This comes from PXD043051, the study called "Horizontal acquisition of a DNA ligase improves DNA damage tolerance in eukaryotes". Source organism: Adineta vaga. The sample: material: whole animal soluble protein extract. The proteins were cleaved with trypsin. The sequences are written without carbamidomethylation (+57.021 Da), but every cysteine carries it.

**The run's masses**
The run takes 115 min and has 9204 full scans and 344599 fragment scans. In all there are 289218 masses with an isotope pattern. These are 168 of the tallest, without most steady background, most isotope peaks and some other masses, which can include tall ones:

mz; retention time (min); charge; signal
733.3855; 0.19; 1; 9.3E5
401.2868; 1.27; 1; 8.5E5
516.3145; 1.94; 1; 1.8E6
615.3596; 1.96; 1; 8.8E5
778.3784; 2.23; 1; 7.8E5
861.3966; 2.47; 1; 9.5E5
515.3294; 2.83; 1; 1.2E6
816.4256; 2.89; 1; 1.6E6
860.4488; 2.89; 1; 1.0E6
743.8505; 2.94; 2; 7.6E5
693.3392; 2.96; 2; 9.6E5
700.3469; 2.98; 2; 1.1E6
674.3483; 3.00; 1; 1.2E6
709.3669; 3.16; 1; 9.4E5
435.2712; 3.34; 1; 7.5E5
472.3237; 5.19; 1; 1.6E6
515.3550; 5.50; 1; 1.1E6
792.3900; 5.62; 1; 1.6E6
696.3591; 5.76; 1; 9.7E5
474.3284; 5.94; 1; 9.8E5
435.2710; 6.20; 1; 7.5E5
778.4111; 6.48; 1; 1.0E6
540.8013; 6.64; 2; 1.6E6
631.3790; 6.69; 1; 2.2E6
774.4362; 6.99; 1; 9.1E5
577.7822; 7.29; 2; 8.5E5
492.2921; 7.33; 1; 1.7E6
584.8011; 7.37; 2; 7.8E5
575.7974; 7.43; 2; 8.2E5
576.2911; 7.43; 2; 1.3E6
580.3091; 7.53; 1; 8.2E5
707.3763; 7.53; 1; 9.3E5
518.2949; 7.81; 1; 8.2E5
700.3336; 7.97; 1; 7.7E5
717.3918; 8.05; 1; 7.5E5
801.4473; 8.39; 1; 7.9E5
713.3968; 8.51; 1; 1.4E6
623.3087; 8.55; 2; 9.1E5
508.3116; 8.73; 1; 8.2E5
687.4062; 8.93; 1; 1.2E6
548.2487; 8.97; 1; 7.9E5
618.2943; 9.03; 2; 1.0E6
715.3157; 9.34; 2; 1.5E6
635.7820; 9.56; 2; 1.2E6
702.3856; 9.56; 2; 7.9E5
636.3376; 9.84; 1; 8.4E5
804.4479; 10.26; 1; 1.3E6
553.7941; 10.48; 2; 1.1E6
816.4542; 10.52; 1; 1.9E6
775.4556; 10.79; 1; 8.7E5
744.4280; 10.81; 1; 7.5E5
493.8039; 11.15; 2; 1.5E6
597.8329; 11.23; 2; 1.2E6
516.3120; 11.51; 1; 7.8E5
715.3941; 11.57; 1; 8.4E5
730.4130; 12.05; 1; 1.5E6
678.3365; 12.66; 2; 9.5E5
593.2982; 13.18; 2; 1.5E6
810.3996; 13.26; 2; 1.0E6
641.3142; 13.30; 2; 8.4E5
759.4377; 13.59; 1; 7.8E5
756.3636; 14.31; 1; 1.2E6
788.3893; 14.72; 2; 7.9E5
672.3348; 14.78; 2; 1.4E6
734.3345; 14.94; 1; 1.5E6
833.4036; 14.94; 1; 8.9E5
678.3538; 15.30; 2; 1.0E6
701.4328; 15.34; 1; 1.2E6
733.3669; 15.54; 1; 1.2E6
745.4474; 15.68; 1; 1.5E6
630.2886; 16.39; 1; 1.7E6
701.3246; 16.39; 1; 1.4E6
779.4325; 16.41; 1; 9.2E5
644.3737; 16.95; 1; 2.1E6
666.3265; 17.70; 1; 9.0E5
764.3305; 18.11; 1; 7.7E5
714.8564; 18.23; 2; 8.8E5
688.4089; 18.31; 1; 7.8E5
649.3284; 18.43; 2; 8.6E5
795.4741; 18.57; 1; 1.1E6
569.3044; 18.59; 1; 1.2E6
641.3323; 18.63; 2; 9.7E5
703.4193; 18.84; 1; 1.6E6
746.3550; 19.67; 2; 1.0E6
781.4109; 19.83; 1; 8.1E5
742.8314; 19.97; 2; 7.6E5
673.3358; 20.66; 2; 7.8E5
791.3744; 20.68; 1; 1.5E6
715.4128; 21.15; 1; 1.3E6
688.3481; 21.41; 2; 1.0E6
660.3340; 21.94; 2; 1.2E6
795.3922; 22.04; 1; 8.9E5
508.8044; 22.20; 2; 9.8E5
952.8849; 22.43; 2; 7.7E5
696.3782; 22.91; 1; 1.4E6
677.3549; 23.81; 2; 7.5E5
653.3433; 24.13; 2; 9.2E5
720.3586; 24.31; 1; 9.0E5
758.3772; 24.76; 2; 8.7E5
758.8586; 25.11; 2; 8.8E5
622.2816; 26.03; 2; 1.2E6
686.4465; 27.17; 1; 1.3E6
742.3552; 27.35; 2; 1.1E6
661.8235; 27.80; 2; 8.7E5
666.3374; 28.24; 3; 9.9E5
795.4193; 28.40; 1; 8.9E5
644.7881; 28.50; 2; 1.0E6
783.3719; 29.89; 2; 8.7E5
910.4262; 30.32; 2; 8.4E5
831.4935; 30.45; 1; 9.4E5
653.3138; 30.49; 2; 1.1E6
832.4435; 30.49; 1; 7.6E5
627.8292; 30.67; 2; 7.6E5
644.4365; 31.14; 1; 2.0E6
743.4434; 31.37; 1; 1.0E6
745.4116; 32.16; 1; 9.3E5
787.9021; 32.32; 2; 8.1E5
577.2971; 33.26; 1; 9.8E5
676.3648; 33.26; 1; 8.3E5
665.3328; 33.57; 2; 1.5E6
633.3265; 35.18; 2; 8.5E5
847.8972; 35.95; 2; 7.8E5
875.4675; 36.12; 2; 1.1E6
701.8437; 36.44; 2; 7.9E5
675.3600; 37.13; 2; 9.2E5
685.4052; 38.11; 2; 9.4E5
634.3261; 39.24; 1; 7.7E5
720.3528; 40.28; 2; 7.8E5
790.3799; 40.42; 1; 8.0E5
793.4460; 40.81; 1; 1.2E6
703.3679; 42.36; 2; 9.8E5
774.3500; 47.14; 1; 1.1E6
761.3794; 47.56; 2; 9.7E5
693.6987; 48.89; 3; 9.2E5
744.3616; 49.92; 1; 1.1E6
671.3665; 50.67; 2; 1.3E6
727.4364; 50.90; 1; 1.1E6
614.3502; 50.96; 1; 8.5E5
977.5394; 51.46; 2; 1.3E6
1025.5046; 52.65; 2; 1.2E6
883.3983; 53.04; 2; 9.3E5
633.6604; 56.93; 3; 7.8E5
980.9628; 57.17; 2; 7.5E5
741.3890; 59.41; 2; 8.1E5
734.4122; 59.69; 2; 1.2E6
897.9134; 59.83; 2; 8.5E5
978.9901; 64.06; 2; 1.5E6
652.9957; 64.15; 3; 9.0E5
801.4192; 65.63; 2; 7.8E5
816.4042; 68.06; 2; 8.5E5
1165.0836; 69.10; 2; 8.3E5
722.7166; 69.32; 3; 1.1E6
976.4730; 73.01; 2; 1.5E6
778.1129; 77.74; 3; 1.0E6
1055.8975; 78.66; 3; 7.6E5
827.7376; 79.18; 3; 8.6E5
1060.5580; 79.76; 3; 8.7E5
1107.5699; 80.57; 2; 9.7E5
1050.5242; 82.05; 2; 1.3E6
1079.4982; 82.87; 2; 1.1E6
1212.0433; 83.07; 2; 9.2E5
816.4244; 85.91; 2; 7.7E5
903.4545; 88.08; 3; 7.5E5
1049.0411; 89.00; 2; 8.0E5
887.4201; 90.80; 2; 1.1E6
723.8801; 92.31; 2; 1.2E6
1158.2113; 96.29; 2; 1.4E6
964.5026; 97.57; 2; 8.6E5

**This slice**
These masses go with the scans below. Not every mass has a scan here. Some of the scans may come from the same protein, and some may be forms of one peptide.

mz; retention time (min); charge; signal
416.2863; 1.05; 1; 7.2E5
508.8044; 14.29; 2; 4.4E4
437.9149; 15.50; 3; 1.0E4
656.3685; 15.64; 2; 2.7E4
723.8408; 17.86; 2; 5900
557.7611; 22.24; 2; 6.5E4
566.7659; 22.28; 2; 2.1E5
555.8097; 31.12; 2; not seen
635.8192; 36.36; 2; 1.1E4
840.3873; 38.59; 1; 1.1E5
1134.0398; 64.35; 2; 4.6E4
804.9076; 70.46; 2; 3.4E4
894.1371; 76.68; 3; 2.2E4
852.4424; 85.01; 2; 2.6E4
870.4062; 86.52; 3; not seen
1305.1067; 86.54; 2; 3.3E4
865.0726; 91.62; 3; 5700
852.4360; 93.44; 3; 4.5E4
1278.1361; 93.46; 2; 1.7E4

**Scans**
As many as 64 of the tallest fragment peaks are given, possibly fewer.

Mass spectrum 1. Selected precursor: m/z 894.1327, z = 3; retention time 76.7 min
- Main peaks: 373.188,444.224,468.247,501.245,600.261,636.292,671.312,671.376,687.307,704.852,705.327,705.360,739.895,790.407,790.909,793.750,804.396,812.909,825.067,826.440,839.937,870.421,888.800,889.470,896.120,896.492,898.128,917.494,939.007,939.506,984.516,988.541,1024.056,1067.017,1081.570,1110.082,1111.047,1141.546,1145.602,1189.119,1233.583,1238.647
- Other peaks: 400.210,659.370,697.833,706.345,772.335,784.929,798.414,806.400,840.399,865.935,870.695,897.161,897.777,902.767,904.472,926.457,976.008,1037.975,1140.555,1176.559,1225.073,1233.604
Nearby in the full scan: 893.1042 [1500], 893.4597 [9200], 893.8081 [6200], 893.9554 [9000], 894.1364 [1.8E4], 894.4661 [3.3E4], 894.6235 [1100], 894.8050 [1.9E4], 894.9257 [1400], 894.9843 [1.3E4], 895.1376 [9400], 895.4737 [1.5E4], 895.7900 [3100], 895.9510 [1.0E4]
Possible identities: {"GFVSAGDAVVVVTGWRPGYGTTNTLR": "90%"}
Source protein: Pyruvate kinase (XAT740_LOCUS15927, A0A814KNN7, Adineta ricciae)
Annotated peaks:
373.188: b4-H2O
400.210: GWR internal
444.224: b5-H2O
501.245: b6-H2O
687.307: b8-H2O
705.327: b8
790.407: y14++
790.909: y14++ 13C
804.396: b9
839.937: y15++
889.470: y16++
939.007: y17++
939.506: y17++ 13C
984.516: b11-H2O
988.541: y18++
1024.056: y19++
1081.570: y20++
1110.082: y21++
1145.602: y22++
1189.119: y23++
1238.647: y24++

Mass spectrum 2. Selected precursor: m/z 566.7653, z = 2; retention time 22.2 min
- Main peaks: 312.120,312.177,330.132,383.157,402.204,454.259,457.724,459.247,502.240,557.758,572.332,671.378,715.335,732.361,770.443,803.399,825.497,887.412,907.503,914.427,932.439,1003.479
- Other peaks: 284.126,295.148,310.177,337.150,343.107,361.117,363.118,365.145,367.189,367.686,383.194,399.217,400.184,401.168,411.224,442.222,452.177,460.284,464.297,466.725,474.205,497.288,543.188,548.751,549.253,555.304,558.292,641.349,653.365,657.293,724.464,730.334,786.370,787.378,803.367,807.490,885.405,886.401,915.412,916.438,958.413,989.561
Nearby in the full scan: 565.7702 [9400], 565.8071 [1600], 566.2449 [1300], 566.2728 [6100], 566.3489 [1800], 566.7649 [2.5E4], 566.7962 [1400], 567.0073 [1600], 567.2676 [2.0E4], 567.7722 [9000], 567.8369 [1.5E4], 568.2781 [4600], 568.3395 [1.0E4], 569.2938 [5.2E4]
Possible identities: {"EAEACLFHR": "99%"}
Source protein: Pyruvate kinase (XAT740_LOCUS15927, A0A814KNN7, Adineta ricciae)
Annotated peaks:
295.148: y2-NH3
312.120: b3-H2O
312.177: y2
330.132: b3
343.107: EAC-H2O internal
361.117: EAC internal
383.157: b4-H2O
401.168: b4
402.204: y6++
442.222: y3-NH3
457.724: y7-H2O++
459.247: y3
466.725: y7++
474.205: EACL internal
502.240: y8++
543.188: b5-H2O
555.304: y4-NH3
557.758: parent-H2O++
572.332: y4
715.335: y5-NH3
732.361: y5
786.370: y6-NH3
803.399: y6
914.427: y7-H2O
915.412: y7-NH3
932.439: y7
958.413: b8
1003.479: y8

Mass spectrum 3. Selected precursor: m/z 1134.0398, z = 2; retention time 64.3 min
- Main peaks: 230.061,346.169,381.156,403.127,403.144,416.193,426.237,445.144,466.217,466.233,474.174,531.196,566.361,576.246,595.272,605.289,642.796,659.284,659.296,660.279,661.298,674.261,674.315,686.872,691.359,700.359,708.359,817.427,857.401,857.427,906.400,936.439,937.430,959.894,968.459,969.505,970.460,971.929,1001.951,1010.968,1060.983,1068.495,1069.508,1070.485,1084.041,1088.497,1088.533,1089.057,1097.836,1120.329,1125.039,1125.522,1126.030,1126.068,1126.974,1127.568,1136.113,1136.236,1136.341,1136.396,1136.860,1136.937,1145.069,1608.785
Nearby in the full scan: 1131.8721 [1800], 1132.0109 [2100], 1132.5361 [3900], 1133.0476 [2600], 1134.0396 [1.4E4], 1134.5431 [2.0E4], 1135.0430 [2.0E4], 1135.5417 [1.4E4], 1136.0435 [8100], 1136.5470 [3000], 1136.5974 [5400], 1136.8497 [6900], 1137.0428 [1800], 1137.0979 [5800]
Possible identities: {"CNQAGKPVICATQMLESMTK": "90%"}
Source protein: Pyruvate kinase (XAT740_LOCUS15927, A0A814KNN7, Adineta ricciae)
Annotated peaks:
403.144: b3
466.233: y4
474.174: b4
531.196: b5
595.272: y5
659.296: b6
708.359: y6
936.439: b17-NH3++
1001.951: b18-NH3++
1060.983: b19++
1068.495: y9
1069.508: y9 13C
1125.039: parent-H2O++
1125.522: parent-NH3++
1608.785: y14

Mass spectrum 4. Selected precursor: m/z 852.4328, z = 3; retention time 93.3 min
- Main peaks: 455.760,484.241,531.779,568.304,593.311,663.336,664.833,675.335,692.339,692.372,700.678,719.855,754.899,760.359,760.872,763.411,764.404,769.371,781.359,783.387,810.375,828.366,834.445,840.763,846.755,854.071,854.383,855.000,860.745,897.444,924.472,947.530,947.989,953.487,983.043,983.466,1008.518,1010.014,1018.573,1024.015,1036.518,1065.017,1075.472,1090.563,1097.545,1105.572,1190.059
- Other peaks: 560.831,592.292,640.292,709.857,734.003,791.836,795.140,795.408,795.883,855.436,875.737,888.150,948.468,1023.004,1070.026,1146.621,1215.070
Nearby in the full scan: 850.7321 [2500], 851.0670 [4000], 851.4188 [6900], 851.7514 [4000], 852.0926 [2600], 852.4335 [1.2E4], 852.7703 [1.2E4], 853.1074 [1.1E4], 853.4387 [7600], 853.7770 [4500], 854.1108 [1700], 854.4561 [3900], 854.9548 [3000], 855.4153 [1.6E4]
Possible identities: {"YFTKPPLDQMQSTAIAAVEAAFR": "90%"}
Source protein: Pyruvate kinase (XAT740_LOCUS15927, A0A814KNN7, Adineta ricciae)
Annotated peaks:
593.311: y5
675.335: b11++
692.372: y6
760.359: b13-H2O++
760.872: b13-NH3++
763.411: y7
769.371: b13++
795.883: b14-H2O++
834.445: y8
846.755: parent-NH3+++
947.530: y9
1008.518: y19++
1018.573: y10
1090.563: b9

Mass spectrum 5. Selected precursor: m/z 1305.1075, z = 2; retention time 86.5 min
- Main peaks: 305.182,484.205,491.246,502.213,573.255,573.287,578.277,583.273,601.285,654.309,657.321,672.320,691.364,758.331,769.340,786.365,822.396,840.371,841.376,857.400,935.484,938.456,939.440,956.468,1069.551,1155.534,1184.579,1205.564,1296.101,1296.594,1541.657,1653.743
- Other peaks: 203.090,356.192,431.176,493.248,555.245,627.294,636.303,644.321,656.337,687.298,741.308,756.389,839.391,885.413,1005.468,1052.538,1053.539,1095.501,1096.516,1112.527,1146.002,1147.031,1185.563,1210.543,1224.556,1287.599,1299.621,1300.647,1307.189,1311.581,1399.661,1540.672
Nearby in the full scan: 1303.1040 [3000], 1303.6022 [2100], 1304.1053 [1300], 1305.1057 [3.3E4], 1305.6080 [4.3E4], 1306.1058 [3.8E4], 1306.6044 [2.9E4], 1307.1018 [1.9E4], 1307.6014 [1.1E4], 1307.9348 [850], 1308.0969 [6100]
Possible identities: {"AEVSDVANAVLDNADCIM[+15.9949]LSGETAK": "90%"}
Source protein: Pyruvate kinase (XAT740_LOCUS15927, A0A814KNN7, Adineta ricciae)
Annotated peaks:
356.192: VANA internal
431.176: EVSD internal
484.205: b5-H2O
502.213: b5
573.287: a6
583.273: b6-H2O
601.285: b6
644.321: a7
654.309: b7-H2O
672.320: b7
769.340: b8-NH3
786.365: b8
839.391: b9-H2O
840.371: b9-NH3
857.400: b9
938.456: b10-H2O
939.440: b10-NH3
956.468: b10
1069.551: b11
1147.031: y22-NH3++
1155.534: y22++
1184.579: b12
1296.101: parent-H2O++
1296.594: parent-NH3++
1311.581: y12
1540.672: y14
1653.743: y15

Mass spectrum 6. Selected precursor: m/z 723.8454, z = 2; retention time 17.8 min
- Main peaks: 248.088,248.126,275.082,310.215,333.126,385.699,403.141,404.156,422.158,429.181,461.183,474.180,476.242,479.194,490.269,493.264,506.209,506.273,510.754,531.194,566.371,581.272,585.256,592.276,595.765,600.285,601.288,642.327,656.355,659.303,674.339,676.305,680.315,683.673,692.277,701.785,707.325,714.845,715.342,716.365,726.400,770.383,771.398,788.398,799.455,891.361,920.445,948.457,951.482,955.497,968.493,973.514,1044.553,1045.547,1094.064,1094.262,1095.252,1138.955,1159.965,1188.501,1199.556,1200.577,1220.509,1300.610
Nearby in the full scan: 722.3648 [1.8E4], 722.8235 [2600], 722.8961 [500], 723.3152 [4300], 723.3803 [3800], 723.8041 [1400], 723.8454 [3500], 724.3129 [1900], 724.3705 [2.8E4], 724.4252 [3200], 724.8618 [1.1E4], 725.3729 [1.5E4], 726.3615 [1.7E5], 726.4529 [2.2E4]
Relative to scan 3, this peptide measures about 820.39 Da lighter. Recurring here: scan 3's b3, b4, b5 and b6. Shifted by that mass: scan 3's y14 to 788.398 (y7 here).
Possible identities: {"CNQAGKPVICATQ": "99%"}
Source protein: Pyruvate kinase (XAT740_LOCUS15927, A0A814KNN7, Adineta ricciae)
Annotated peaks:
248.126: y2
275.082: b2
310.215: PVI internal
333.126: CAT internal
403.141: b3
461.183: y4-H2O
474.180: b4
476.242: b9-NH3++
479.194: y4
531.194: b5
592.276: y5
600.285: b11++
642.327: PVICAT internal
659.303: b6
714.845: parent-H2O++
715.342: parent-NH3++
770.383: y7-H2O
788.398: y7
951.482: b9-NH3
955.497: y9-H2O
968.493: b9
973.514: y9
1044.553: y10
1199.556: b11
1300.610: b12

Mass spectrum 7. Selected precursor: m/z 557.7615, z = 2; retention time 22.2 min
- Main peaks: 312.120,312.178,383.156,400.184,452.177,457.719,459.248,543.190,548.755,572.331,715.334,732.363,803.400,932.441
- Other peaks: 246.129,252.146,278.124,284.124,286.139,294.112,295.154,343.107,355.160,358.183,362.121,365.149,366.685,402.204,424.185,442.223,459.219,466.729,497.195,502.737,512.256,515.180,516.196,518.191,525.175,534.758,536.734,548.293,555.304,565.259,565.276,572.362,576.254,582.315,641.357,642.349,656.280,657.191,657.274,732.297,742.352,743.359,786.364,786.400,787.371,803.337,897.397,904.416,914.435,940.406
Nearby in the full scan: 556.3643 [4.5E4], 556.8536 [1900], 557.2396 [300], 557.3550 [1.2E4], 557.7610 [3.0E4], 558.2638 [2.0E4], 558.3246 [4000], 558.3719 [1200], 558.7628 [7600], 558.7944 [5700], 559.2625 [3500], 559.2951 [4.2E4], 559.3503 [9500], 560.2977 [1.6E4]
Relative to scan 2, the neutral mass is about 18.01 Da lighter. Recurring here: scan 2's y2, y3, y4, y5, y6, y6++, y7 and y7++. Shifted by that mass: that scan's b3 to 312.120, b4 to 383.156, b8 to 940.406.
Possible identities: {"[-18.0106]-EAEACLFHR": "75%"}
Source protein: Pyruvate kinase (XAT740_LOCUS15927, A0A814KNN7, Adineta ricciae), if the peptide is right
Annotated peaks:
284.124: a3
294.112: b3-H2O
295.154: y2-NH3
312.120: b3
312.178: y2
355.160: a4
365.149: b4-H2O
366.685: y5++
383.156: b4
402.204: y6++
442.223: y3-NH3
457.719: y7-H2O++
459.248: y3
466.729: y7++
525.175: b5-H2O
543.190: b5
548.755: parent-H2O++
555.304: y4-NH3
572.331: y4
656.280: b6
715.334: y5-NH3
732.363: y5
786.364: y6-NH3
787.371: y6-NH3 13C
803.337: b7
803.400: y6
914.435: y7-H2O
932.441: y7
940.406: b8

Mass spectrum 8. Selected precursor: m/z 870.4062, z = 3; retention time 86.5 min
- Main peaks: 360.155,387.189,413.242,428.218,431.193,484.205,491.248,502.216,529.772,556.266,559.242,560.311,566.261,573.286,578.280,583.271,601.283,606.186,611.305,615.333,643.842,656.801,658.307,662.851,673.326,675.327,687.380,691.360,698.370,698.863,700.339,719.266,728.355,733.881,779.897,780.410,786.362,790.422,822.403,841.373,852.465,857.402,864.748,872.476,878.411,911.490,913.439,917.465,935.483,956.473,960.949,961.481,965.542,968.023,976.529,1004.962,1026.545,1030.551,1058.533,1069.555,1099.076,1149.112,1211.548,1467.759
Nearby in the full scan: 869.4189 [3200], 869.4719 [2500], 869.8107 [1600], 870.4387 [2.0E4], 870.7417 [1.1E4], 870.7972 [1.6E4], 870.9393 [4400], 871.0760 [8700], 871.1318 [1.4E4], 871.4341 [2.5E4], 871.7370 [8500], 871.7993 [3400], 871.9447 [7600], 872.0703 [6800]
The same neutral mass as scan 5, at another charge and at about the same time. The peaks in common include that scan's b5, b6, b8, b9, b10 and b11.
Possible identities: {"AEVSDVANAVLDNADCIM[+15.9949]LSGETAK": "90%"}
Source protein: Pyruvate kinase (XAT740_LOCUS15927, A0A814KNN7, Adineta ricciae)
Annotated peaks:
387.189: b4
484.205: b5-H2O
502.216: b5
573.286: a6
583.271: b6-H2O
601.283: b6
786.362: b8
857.402: b9
956.473: b10
960.949: y18-NH3++
1004.962: y19++
1069.555: b11

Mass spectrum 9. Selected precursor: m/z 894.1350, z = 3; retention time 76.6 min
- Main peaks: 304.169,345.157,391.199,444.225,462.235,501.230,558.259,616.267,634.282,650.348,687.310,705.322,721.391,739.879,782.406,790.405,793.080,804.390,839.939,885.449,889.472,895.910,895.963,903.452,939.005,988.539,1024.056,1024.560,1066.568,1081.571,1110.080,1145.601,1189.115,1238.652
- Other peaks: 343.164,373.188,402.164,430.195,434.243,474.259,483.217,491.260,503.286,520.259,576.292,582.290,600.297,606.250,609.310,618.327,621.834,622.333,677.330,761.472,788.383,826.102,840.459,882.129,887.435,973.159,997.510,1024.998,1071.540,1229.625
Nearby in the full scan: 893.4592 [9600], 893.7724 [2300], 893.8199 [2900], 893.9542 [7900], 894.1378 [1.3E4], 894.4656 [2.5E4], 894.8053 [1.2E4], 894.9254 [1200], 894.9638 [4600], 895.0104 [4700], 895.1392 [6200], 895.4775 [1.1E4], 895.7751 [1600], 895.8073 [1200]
Same precursor as scan 1 and at about the same time. The peaks in common include scan 1's y17++, y18++, y19++, y20++, y21++, y22++, y23++ and y24++.
Possible identities: {"GFVSAGDAVVVVTGWRPGYGTTNTLR": "99%"}
Source protein: Pyruvate kinase (XAT740_LOCUS15927, A0A814KNN7, Adineta ricciae)
Annotated peaks:
304.169: b3
345.157: TGW internal
373.188: b4-H2O
391.199: b4
434.243: a5
444.225: b5-H2O
462.235: b5
616.267: b7-H2O
618.327: y11++
634.282: b7
677.330: a8
687.310: b8-H2O
705.322: b8
739.879: y13++
790.405: y14++
793.080: y23+++
804.390: b9
826.102: y24+++
839.939: y15++
885.449: b10-H2O
889.472: y16++
903.452: b10
939.005: y17++
988.539: y18++
1024.056: y19++
1024.560: y19++ 13C
1081.571: y20++
1110.080: y21++
1145.601: y22++
1189.115: y23++
1238.652: y24++

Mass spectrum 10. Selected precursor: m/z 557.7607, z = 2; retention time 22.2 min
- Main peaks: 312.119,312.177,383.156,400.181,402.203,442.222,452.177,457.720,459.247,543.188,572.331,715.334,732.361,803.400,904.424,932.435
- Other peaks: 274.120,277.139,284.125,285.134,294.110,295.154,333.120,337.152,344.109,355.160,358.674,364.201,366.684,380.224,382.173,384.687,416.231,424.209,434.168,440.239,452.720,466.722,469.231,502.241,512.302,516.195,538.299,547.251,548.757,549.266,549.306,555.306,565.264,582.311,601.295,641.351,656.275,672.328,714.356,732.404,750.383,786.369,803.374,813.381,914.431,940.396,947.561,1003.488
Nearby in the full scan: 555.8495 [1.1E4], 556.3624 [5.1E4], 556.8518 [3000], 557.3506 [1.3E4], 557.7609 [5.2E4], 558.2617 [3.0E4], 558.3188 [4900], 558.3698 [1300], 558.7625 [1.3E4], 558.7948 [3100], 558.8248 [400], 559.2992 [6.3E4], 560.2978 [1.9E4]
Compared with scan 2, the neutral mass is about 18.01 Da lighter. The peaks in common include scan 2's y4, y5, y6, y6++, y7, y7++, y8 and y8++. Shifted by that mass: scan 2's b3 to 312.119, b4 to 383.156, b8 to 940.396.
Possible identities: {"[-18.0106]-EAEACLFHR": "90%"}
Source protein: Pyruvate kinase (XAT740_LOCUS15927, A0A814KNN7, Adineta ricciae)
Annotated peaks:
274.120: CL internal
284.125: a3
285.134: FH internal
294.110: b3-H2O
295.154: y2-NH3
312.119: b3
312.177: y2
355.160: a4
366.684: y5++
383.156: b4
402.203: y6++
442.222: y3-NH3
457.720: y7-H2O++
459.247: y3
466.722: y7++
502.241: y8++
543.188: b5
548.757: parent-H2O++
555.306: y4-NH3
572.331: y4
656.275: b6
715.334: y5-NH3
732.361: y5
786.369: y6-NH3
803.400: y6
914.431: y7-H2O
932.435: y7
940.396: b8
1003.488: y8

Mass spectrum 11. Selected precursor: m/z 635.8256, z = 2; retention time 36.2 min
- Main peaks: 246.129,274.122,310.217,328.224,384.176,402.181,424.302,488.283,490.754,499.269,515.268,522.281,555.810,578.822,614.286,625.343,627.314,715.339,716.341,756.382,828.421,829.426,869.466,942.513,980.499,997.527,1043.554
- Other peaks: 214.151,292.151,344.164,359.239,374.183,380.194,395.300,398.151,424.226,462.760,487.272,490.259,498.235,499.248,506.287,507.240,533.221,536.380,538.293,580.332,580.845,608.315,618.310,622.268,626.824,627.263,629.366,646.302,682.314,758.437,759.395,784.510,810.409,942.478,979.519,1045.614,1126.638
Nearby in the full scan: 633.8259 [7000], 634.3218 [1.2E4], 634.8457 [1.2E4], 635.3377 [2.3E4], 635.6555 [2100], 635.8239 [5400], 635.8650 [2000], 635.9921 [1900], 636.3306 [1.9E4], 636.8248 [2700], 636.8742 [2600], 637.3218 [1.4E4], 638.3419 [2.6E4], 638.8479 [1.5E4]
Possible identities: {"CIQLMHEIAR": "99%"}
Source protein: Pyruvate kinase (XAT740_LOCUS15927, A0A814KNN7, Adineta ricciae)
Annotated peaks:
246.129: a2
274.122: b2
359.239: y3
374.183: a3
380.194: HEI internal
398.151: MHE internal
402.181: b3
487.272: a4
488.283: y4
490.259: y8-H2O++
490.754: y8-NH3++
498.235: b4-NH3
499.269: y8++
515.268: b4
555.810: y9++
608.315: y5-NH3
618.310: a5
625.343: y5
626.824: parent-H2O++
627.314: parent-NH3++
646.302: b5
756.382: y6
869.466: y7
979.519: y8-H2O
980.499: y8-NH3
997.527: y8

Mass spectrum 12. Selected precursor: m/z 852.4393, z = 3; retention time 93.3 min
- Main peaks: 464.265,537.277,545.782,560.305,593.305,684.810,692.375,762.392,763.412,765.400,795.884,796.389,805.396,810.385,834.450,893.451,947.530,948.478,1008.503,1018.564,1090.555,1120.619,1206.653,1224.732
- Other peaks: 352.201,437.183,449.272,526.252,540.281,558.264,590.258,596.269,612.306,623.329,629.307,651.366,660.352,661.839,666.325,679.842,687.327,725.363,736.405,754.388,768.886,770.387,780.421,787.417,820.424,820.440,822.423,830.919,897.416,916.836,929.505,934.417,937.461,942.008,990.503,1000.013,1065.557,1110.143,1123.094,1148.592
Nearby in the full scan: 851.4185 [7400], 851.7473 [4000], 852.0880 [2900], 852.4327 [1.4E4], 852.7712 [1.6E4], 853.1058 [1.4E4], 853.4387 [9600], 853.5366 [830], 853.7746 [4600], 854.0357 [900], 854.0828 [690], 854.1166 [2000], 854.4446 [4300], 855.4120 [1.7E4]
Same precursor as scan 4 and at about the same time. The peaks in common include that scan's b9, y5, y6, y7, y8, y9, y10 and y19++.
Possible identities: {"YFTKPPLDQMQSTAIAAVEAAFR": "99%"}
Source protein: Pyruvate kinase (XAT740_LOCUS15927, A0A814KNN7, Adineta ricciae)
Annotated peaks:
464.265: y4
537.277: b9-NH3++
540.281: b4
545.782: b9++
560.305: y11++
593.305: y5
666.325: b11-H2O++
692.375: y6
763.412: y7
795.884: b14-H2O++
796.389: b14-NH3++
834.450: y8
929.505: y9-H2O
947.530: y9
1000.013: y19-NH3++
1008.503: y19++
1018.564: y10
1090.555: b9
1123.094: y21++
1206.653: y12

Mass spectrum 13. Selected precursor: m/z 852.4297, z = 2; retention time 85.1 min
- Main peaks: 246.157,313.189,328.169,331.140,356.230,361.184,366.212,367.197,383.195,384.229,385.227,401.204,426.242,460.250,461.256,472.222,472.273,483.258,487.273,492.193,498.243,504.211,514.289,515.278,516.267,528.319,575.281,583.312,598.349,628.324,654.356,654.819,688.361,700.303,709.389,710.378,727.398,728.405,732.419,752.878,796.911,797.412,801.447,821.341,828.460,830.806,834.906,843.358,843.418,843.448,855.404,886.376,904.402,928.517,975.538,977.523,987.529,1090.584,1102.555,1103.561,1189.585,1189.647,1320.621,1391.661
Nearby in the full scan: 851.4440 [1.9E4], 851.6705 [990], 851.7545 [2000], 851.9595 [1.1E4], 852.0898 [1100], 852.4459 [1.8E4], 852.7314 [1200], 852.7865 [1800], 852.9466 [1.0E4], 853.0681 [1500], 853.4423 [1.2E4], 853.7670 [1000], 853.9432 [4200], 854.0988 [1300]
Possible identities: {"QALAMSDWLLDVDAR": "99%"}
Source protein: Pyruvate kinase (XAT740_LOCUS15927, A0A814KNN7, Adineta ricciae)
Annotated peaks:
246.157: y2
313.189: b3
356.230: a4
361.184: y3
366.212: b4-H2O
367.197: b4-NH3
384.229: b4
460.250: y4
498.243: b5-NH3
575.281: y5
688.361: y6
700.303: b7-NH3
752.878: y13++
801.447: y7
843.418: parent-H2O++
886.376: b8-NH3
987.529: y8
1102.555: y9
1103.561: y9 13C
1189.585: y10
1320.621: y11
1391.661: y12

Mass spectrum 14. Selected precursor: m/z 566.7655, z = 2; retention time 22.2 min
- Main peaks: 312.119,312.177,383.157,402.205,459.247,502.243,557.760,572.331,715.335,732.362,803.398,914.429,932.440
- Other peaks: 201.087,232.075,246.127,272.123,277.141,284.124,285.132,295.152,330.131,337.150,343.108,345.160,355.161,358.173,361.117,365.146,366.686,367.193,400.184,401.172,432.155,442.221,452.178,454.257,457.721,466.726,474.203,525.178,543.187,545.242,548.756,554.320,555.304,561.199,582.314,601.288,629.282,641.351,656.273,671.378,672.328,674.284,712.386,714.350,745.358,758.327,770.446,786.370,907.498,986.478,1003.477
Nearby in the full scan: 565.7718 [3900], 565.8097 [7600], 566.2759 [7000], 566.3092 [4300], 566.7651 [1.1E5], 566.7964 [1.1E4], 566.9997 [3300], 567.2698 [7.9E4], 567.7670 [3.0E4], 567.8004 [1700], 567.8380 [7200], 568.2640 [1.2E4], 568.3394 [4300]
The same precursor as scan 2 and at about the same time. Shared peaks include that scan's y4, y5, y6, y6++, y7, y7++, y8 and y8++.
Possible identities: {"EAEACLFHR": "99%"}
Source protein: Pyruvate kinase (XAT740_LOCUS15927, A0A814KNN7, Adineta ricciae)
Annotated peaks:
201.087: b2
232.075: AC internal
272.123: AEA internal
295.152: y2-NH3
312.119: b3-H2O
312.177: y2
330.131: b3
343.108: EAC-H2O internal
345.160: ACL internal
358.173: y5-NH3++
361.117: EAC internal
366.686: y5++
383.157: b4-H2O
401.172: b4
402.205: y6++
432.155: AEAC internal
442.221: y3-NH3
457.721: y7-H2O++
459.247: y3
466.726: y7++
474.203: EACL internal
502.243: y8++
543.187: b5-H2O
554.320: y4-H2O
555.304: y4-NH3
557.760: parent-H2O++
561.199: b5
572.331: y4
656.273: b6-H2O
674.284: b6
715.335: y5-NH3
732.362: y5
786.370: y6-NH3
803.398: y6
914.429: y7-H2O
932.440: y7
1003.477: y8

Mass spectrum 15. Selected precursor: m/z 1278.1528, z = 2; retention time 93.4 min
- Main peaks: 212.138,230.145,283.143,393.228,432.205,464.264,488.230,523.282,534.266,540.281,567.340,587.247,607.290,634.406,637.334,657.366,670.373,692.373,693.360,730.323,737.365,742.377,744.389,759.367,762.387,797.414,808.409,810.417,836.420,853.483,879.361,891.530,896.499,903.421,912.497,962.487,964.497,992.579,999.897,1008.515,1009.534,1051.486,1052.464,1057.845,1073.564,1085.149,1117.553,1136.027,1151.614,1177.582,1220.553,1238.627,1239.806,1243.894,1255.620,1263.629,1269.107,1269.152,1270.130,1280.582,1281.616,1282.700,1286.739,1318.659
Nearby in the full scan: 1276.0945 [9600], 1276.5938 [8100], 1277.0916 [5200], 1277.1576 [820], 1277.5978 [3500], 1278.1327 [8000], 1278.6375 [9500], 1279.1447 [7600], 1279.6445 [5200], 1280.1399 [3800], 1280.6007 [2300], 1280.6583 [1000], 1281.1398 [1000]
The same neutral mass as scan 12, in a different charge state and at about the same time. Recurring here: scan 12's b4, y4, y6 and y19++.
Possible identities: {"YFTKPPLDQMQSTAIAAVEAAFR": "90%"}
Source protein: Pyruvate kinase (XAT740_LOCUS15927, A0A814KNN7, Adineta ricciae)
Annotated peaks:
283.143: a2
393.228: y3
464.264: y4
540.281: b4
637.334: b5
692.373: y6
797.414: y15++
962.487: b8
1008.515: y19++
1117.553: b21++
1269.152: parent-H2O++

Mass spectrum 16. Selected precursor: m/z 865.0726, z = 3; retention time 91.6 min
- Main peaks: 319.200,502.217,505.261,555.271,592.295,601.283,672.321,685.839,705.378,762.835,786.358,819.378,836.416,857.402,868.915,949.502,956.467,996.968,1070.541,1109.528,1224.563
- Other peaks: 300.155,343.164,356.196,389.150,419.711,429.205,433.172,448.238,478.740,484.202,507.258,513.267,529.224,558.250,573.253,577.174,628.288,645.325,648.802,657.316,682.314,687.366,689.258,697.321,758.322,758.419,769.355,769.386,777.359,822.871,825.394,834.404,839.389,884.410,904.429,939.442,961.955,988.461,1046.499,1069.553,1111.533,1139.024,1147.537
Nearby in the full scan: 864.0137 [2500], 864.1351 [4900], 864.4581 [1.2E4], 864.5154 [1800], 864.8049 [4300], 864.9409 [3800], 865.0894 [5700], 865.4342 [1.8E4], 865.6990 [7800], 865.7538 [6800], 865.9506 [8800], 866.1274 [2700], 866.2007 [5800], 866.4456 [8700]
Relative to scan 8, this peptide measures about 16.00 Da lighter. Shared peaks include that scan's b5, b6, b8, b9, b10 and b11. Moved by the same mass, divided by the ion's charge: that scan's y19++ to 996.968.
Possible identities: {"AEVSDVANAVLDNADCIMLSGETAK": "99%"}
Source protein: Pyruvate kinase (XAT740_LOCUS15927, A0A814KNN7, Adineta ricciae)
Annotated peaks:
300.155: b3
319.200: y3
343.164: LDN internal
389.150: DCI internal
448.238: y4
484.202: b5-H2O
502.217: b5
505.261: y5
555.271: y10++
592.295: y6
601.283: b6
672.321: b7
687.366: y7-H2O
705.378: y7
762.835: y14++
786.358: b8
819.378: y15++
836.416: y8
839.389: b9-H2O
857.402: b9
868.915: y16++
904.429: y17++
939.442: b10-NH3
949.502: y9
956.467: b10
988.461: y19-NH3++
996.968: y19++
1046.499: y20++
1069.553: b11
1109.528: y10
1139.024: y22-NH3++
1147.537: y22++
1224.563: y11

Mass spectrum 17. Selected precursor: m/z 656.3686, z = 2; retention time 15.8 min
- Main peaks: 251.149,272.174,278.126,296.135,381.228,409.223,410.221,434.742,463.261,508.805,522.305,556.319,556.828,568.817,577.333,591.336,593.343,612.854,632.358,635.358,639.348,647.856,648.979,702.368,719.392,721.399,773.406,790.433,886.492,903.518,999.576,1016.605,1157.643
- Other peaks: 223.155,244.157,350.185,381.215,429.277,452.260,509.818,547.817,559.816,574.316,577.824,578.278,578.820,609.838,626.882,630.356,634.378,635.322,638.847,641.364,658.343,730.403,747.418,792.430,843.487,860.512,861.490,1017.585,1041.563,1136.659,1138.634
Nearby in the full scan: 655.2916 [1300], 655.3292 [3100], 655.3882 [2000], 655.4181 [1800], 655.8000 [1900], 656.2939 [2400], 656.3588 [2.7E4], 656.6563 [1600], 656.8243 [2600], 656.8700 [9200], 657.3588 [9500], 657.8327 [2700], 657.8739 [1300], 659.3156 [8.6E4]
Possible identities: {"SAHLIAQYRPR": "99%"}
Source protein: Pyruvate kinase (XAT740_LOCUS15927, A0A814KNN7, Adineta ricciae)
Annotated peaks:
223.155: HL-CO internal
251.149: HL internal
272.174: y2
278.126: b3-H2O
296.135: b3
381.228: a4
409.223: b4
452.260: y7++
508.805: y8++
522.305: b5
568.817: y9-NH3++
574.316: y4-NH3
577.333: y9++
591.336: y4
593.343: b6
612.854: y10++
647.856: parent-NH3++
702.368: y5-NH3
719.392: y5
721.399: b7
773.406: y6-NH3
790.433: y6
886.492: y7-NH3
903.518: y7
999.576: y8-NH3
1016.605: y8

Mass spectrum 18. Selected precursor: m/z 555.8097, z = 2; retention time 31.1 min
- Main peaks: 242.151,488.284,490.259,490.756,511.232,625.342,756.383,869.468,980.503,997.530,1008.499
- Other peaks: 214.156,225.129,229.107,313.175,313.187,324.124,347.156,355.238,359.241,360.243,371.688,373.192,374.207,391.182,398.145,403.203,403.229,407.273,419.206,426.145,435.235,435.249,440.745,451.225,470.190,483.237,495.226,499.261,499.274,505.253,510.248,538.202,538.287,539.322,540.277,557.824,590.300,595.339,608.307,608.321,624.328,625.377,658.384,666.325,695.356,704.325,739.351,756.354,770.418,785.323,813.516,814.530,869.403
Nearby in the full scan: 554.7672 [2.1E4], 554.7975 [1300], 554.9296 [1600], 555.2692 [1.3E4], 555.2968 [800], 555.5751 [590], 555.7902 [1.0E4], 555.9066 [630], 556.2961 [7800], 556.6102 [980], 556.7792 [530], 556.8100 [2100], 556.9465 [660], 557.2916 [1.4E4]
Relative to scan 11, this peptide measures about 160.03 Da lighter. The peaks in common include scan 11's y3, y4, y5, y6, y7 and y8. Shifted by that mass: scan 11's b3 to 242.151 (b2 here), b4 to 355.238 (b3 here).
Possible identities: {"IQLMHEIAR": "99%"}
Source protein: Pyruvate kinase (XAT740_LOCUS15927, A0A814KNN7, Adineta ricciae)
Annotated peaks:
214.156: a2
242.151: b2
313.175: y5++
355.238: b3
359.241: y3
373.192: QLM internal
435.235: y7++
488.284: y4
490.259: y8-H2O++
490.756: y8-NH3++
510.248: QLMH internal
511.232: LMHE internal
608.321: y5-NH3
625.342: y5
739.351: y6-NH3
756.383: y6
869.468: y7
980.503: y8-NH3
997.530: y8

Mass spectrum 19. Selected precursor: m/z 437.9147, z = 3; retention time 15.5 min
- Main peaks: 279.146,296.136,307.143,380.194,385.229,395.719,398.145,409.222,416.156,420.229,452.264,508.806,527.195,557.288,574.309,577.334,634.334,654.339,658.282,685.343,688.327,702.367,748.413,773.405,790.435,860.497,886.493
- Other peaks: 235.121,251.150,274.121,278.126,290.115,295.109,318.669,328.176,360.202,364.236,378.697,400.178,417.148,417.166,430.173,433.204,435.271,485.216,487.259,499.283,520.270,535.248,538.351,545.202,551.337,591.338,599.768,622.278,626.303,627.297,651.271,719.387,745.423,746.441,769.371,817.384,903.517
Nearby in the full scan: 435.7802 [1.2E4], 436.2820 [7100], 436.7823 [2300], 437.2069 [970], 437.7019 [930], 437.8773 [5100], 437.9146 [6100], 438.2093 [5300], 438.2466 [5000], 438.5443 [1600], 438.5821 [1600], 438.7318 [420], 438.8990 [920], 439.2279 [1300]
The same neutral mass as scan 17, in a different charge state and at about the same time. Recurring here: that scan's b4, y4, y5, y6, y7, y7++, y8++ and y9++.
Possible identities: {"SAHLIAQYRPR": "99%"}
Source protein: Pyruvate kinase (XAT740_LOCUS15927, A0A814KNN7, Adineta ricciae)
Annotated peaks:
251.150: HL internal
278.126: b3-H2O
296.136: b3
360.202: y5++
364.236: HLI internal
395.719: y6++
409.222: b4
435.271: AHLI internal
452.264: y7++
508.806: y8++
574.309: y4-NH3
577.334: y9++
591.338: y4
702.367: y5-NH3
719.387: y5
773.405: y6-NH3
790.435: y6
886.493: y7-NH3
903.517: y7
Probably mixed in: LEHYDPHICK [z=3] - y2 307.143, b3 380.194, y3 420.229, y4 557.288, y5 654.339, b5 658.282, y6 769.371

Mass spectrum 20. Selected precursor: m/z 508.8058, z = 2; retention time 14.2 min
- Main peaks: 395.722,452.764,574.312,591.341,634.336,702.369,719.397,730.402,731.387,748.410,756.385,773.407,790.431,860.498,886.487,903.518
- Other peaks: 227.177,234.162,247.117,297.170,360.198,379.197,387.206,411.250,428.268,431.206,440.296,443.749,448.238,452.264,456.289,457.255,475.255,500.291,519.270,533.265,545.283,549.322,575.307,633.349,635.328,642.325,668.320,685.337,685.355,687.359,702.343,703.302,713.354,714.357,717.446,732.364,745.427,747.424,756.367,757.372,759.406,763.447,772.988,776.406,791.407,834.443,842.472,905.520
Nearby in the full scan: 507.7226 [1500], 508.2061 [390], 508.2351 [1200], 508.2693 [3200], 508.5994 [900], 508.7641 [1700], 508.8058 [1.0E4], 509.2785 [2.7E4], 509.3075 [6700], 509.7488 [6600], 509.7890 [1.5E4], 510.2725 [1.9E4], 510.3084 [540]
Compared with scan 19, the neutral mass is about 295.13 Da lighter. The peaks in common include that scan's y4, y5, y5++, y6, y6++, y7 and y7++.
Possible identities: {"LIAQYRPR": "99%"}
Source protein: Pyruvate kinase (XAT740_LOCUS15927, A0A814KNN7, Adineta ricciae)
Annotated peaks:
227.177: b2
360.198: y5++
387.206: y6-NH3++
395.722: y6++
411.250: y3-NH3
428.268: y3
443.749: y7-NH3++
452.264: y7++
500.291: parent-NH3++
519.270: AQYR internal
545.283: QYRP internal
574.312: y4-NH3
591.341: y4
702.369: y5-NH3
717.446: a6
719.397: y5
745.427: b6
773.407: y6-NH3
790.431: y6
842.472: b7
886.487: y7-NH3
903.518: y7

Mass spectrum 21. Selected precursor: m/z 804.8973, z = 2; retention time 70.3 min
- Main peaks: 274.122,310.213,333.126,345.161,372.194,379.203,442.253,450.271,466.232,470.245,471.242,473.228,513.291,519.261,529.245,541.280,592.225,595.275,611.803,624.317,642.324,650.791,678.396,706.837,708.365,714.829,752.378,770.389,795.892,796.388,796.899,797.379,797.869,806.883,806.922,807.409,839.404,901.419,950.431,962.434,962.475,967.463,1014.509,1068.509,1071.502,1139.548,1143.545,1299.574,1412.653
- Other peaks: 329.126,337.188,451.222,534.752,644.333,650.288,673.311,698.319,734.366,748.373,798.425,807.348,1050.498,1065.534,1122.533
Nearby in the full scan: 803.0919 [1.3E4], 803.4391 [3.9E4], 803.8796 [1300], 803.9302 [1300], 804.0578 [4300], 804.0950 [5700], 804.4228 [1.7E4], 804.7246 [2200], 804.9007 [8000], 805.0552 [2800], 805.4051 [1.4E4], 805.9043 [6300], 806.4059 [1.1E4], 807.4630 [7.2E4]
Relative to scan 3, the neutral mass is about 658.28 Da lighter. The peaks in common include scan 3's y4, y5, y6 and y9.
Possible identities: {"PVICATQMLESMTK": "99%"}
Source protein: Pyruvate kinase (XAT740_LOCUS15927, A0A814KNN7, Adineta ricciae)
Annotated peaks:
274.122: IC internal
310.213: b3
345.161: ICA internal
379.203: y3
466.232: y4
470.245: b4
534.752: y9++
541.280: b5
595.275: y5
624.317: b6-H2O
642.324: b6
650.288: y11++
698.319: y12-NH3++
706.837: y12++
708.365: y6
752.378: b7-H2O
770.389: b7
795.892: parent-H2O++
796.388: parent-NH3++
839.404: y7
901.419: b8
950.431: y8-NH3
967.463: y8
1014.509: b9
1050.498: y9-H2O
1068.509: y9
1122.533: y10-NH3
1139.548: y10
1143.545: b10
1299.574: y11
1412.653: y12

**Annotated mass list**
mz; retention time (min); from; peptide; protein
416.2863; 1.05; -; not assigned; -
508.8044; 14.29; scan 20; LIAQYRPR; Pyruvate kinase (A0A814KNN7)
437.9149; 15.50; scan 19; SAHLIAQYRPR; Pyruvate kinase (A0A814KNN7)
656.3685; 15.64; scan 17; SAHLIAQYRPR; Pyruvate kinase (A0A814KNN7)
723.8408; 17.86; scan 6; CNQAGKPVICATQ; Pyruvate kinase (A0A814KNN7)
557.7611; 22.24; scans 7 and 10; [-18.0106]-EAEACLFHR; Pyruvate kinase (A0A814KNN7)
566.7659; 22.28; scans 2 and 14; EAEACLFHR; Pyruvate kinase (A0A814KNN7)
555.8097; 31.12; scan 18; IQLMHEIAR; Pyruvate kinase (A0A814KNN7)
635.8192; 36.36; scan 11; CIQLMHEIAR; Pyruvate kinase (A0A814KNN7)
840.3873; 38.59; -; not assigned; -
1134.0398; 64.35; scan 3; CNQAGKPVICATQMLESMTK; Pyruvate kinase (A0A814KNN7)
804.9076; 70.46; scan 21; PVICATQMLESMTK; Pyruvate kinase (A0A814KNN7)
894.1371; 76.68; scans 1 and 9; GFVSAGDAVVVVTGWRPGYGTTNTLR; Pyruvate kinase (A0A814KNN7)
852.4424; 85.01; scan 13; QALAMSDWLLDVDAR; Pyruvate kinase (A0A814KNN7)
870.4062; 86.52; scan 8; AEVSDVANAVLDNADCIM[+15.9949]LSGETAK; Pyruvate kinase (A0A814KNN7)
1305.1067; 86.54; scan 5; AEVSDVANAVLDNADCIM[+15.9949]LSGETAK; Pyruvate kinase (A0A814KNN7)
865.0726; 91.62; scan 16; AEVSDVANAVLDNADCIMLSGETAK; Pyruvate kinase (A0A814KNN7)
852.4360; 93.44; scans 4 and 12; YFTKPPLDQMQSTAIAAVEAAFR; Pyruvate kinase (A0A814KNN7)
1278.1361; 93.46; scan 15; YFTKPPLDQMQSTAIAAVEAAFR; Pyruvate kinase (A0A814KNN7)

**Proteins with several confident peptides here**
- Scans 1, 2, 3, 4, 5, 6, 8, 9, 10, 11, 12, 13, 14, 15, 16, 17, 18, 19, 20 and 21: 12 peptides of Pyruvate kinase (XAT740_LOCUS15927, A0A814KNN7, Adineta ricciae). These scans cover residues 644-663, 670-694, 701-719, 727-749, 764-774, 834-848 and 860-885 of its 890 residues. Scan 7 may belong here too.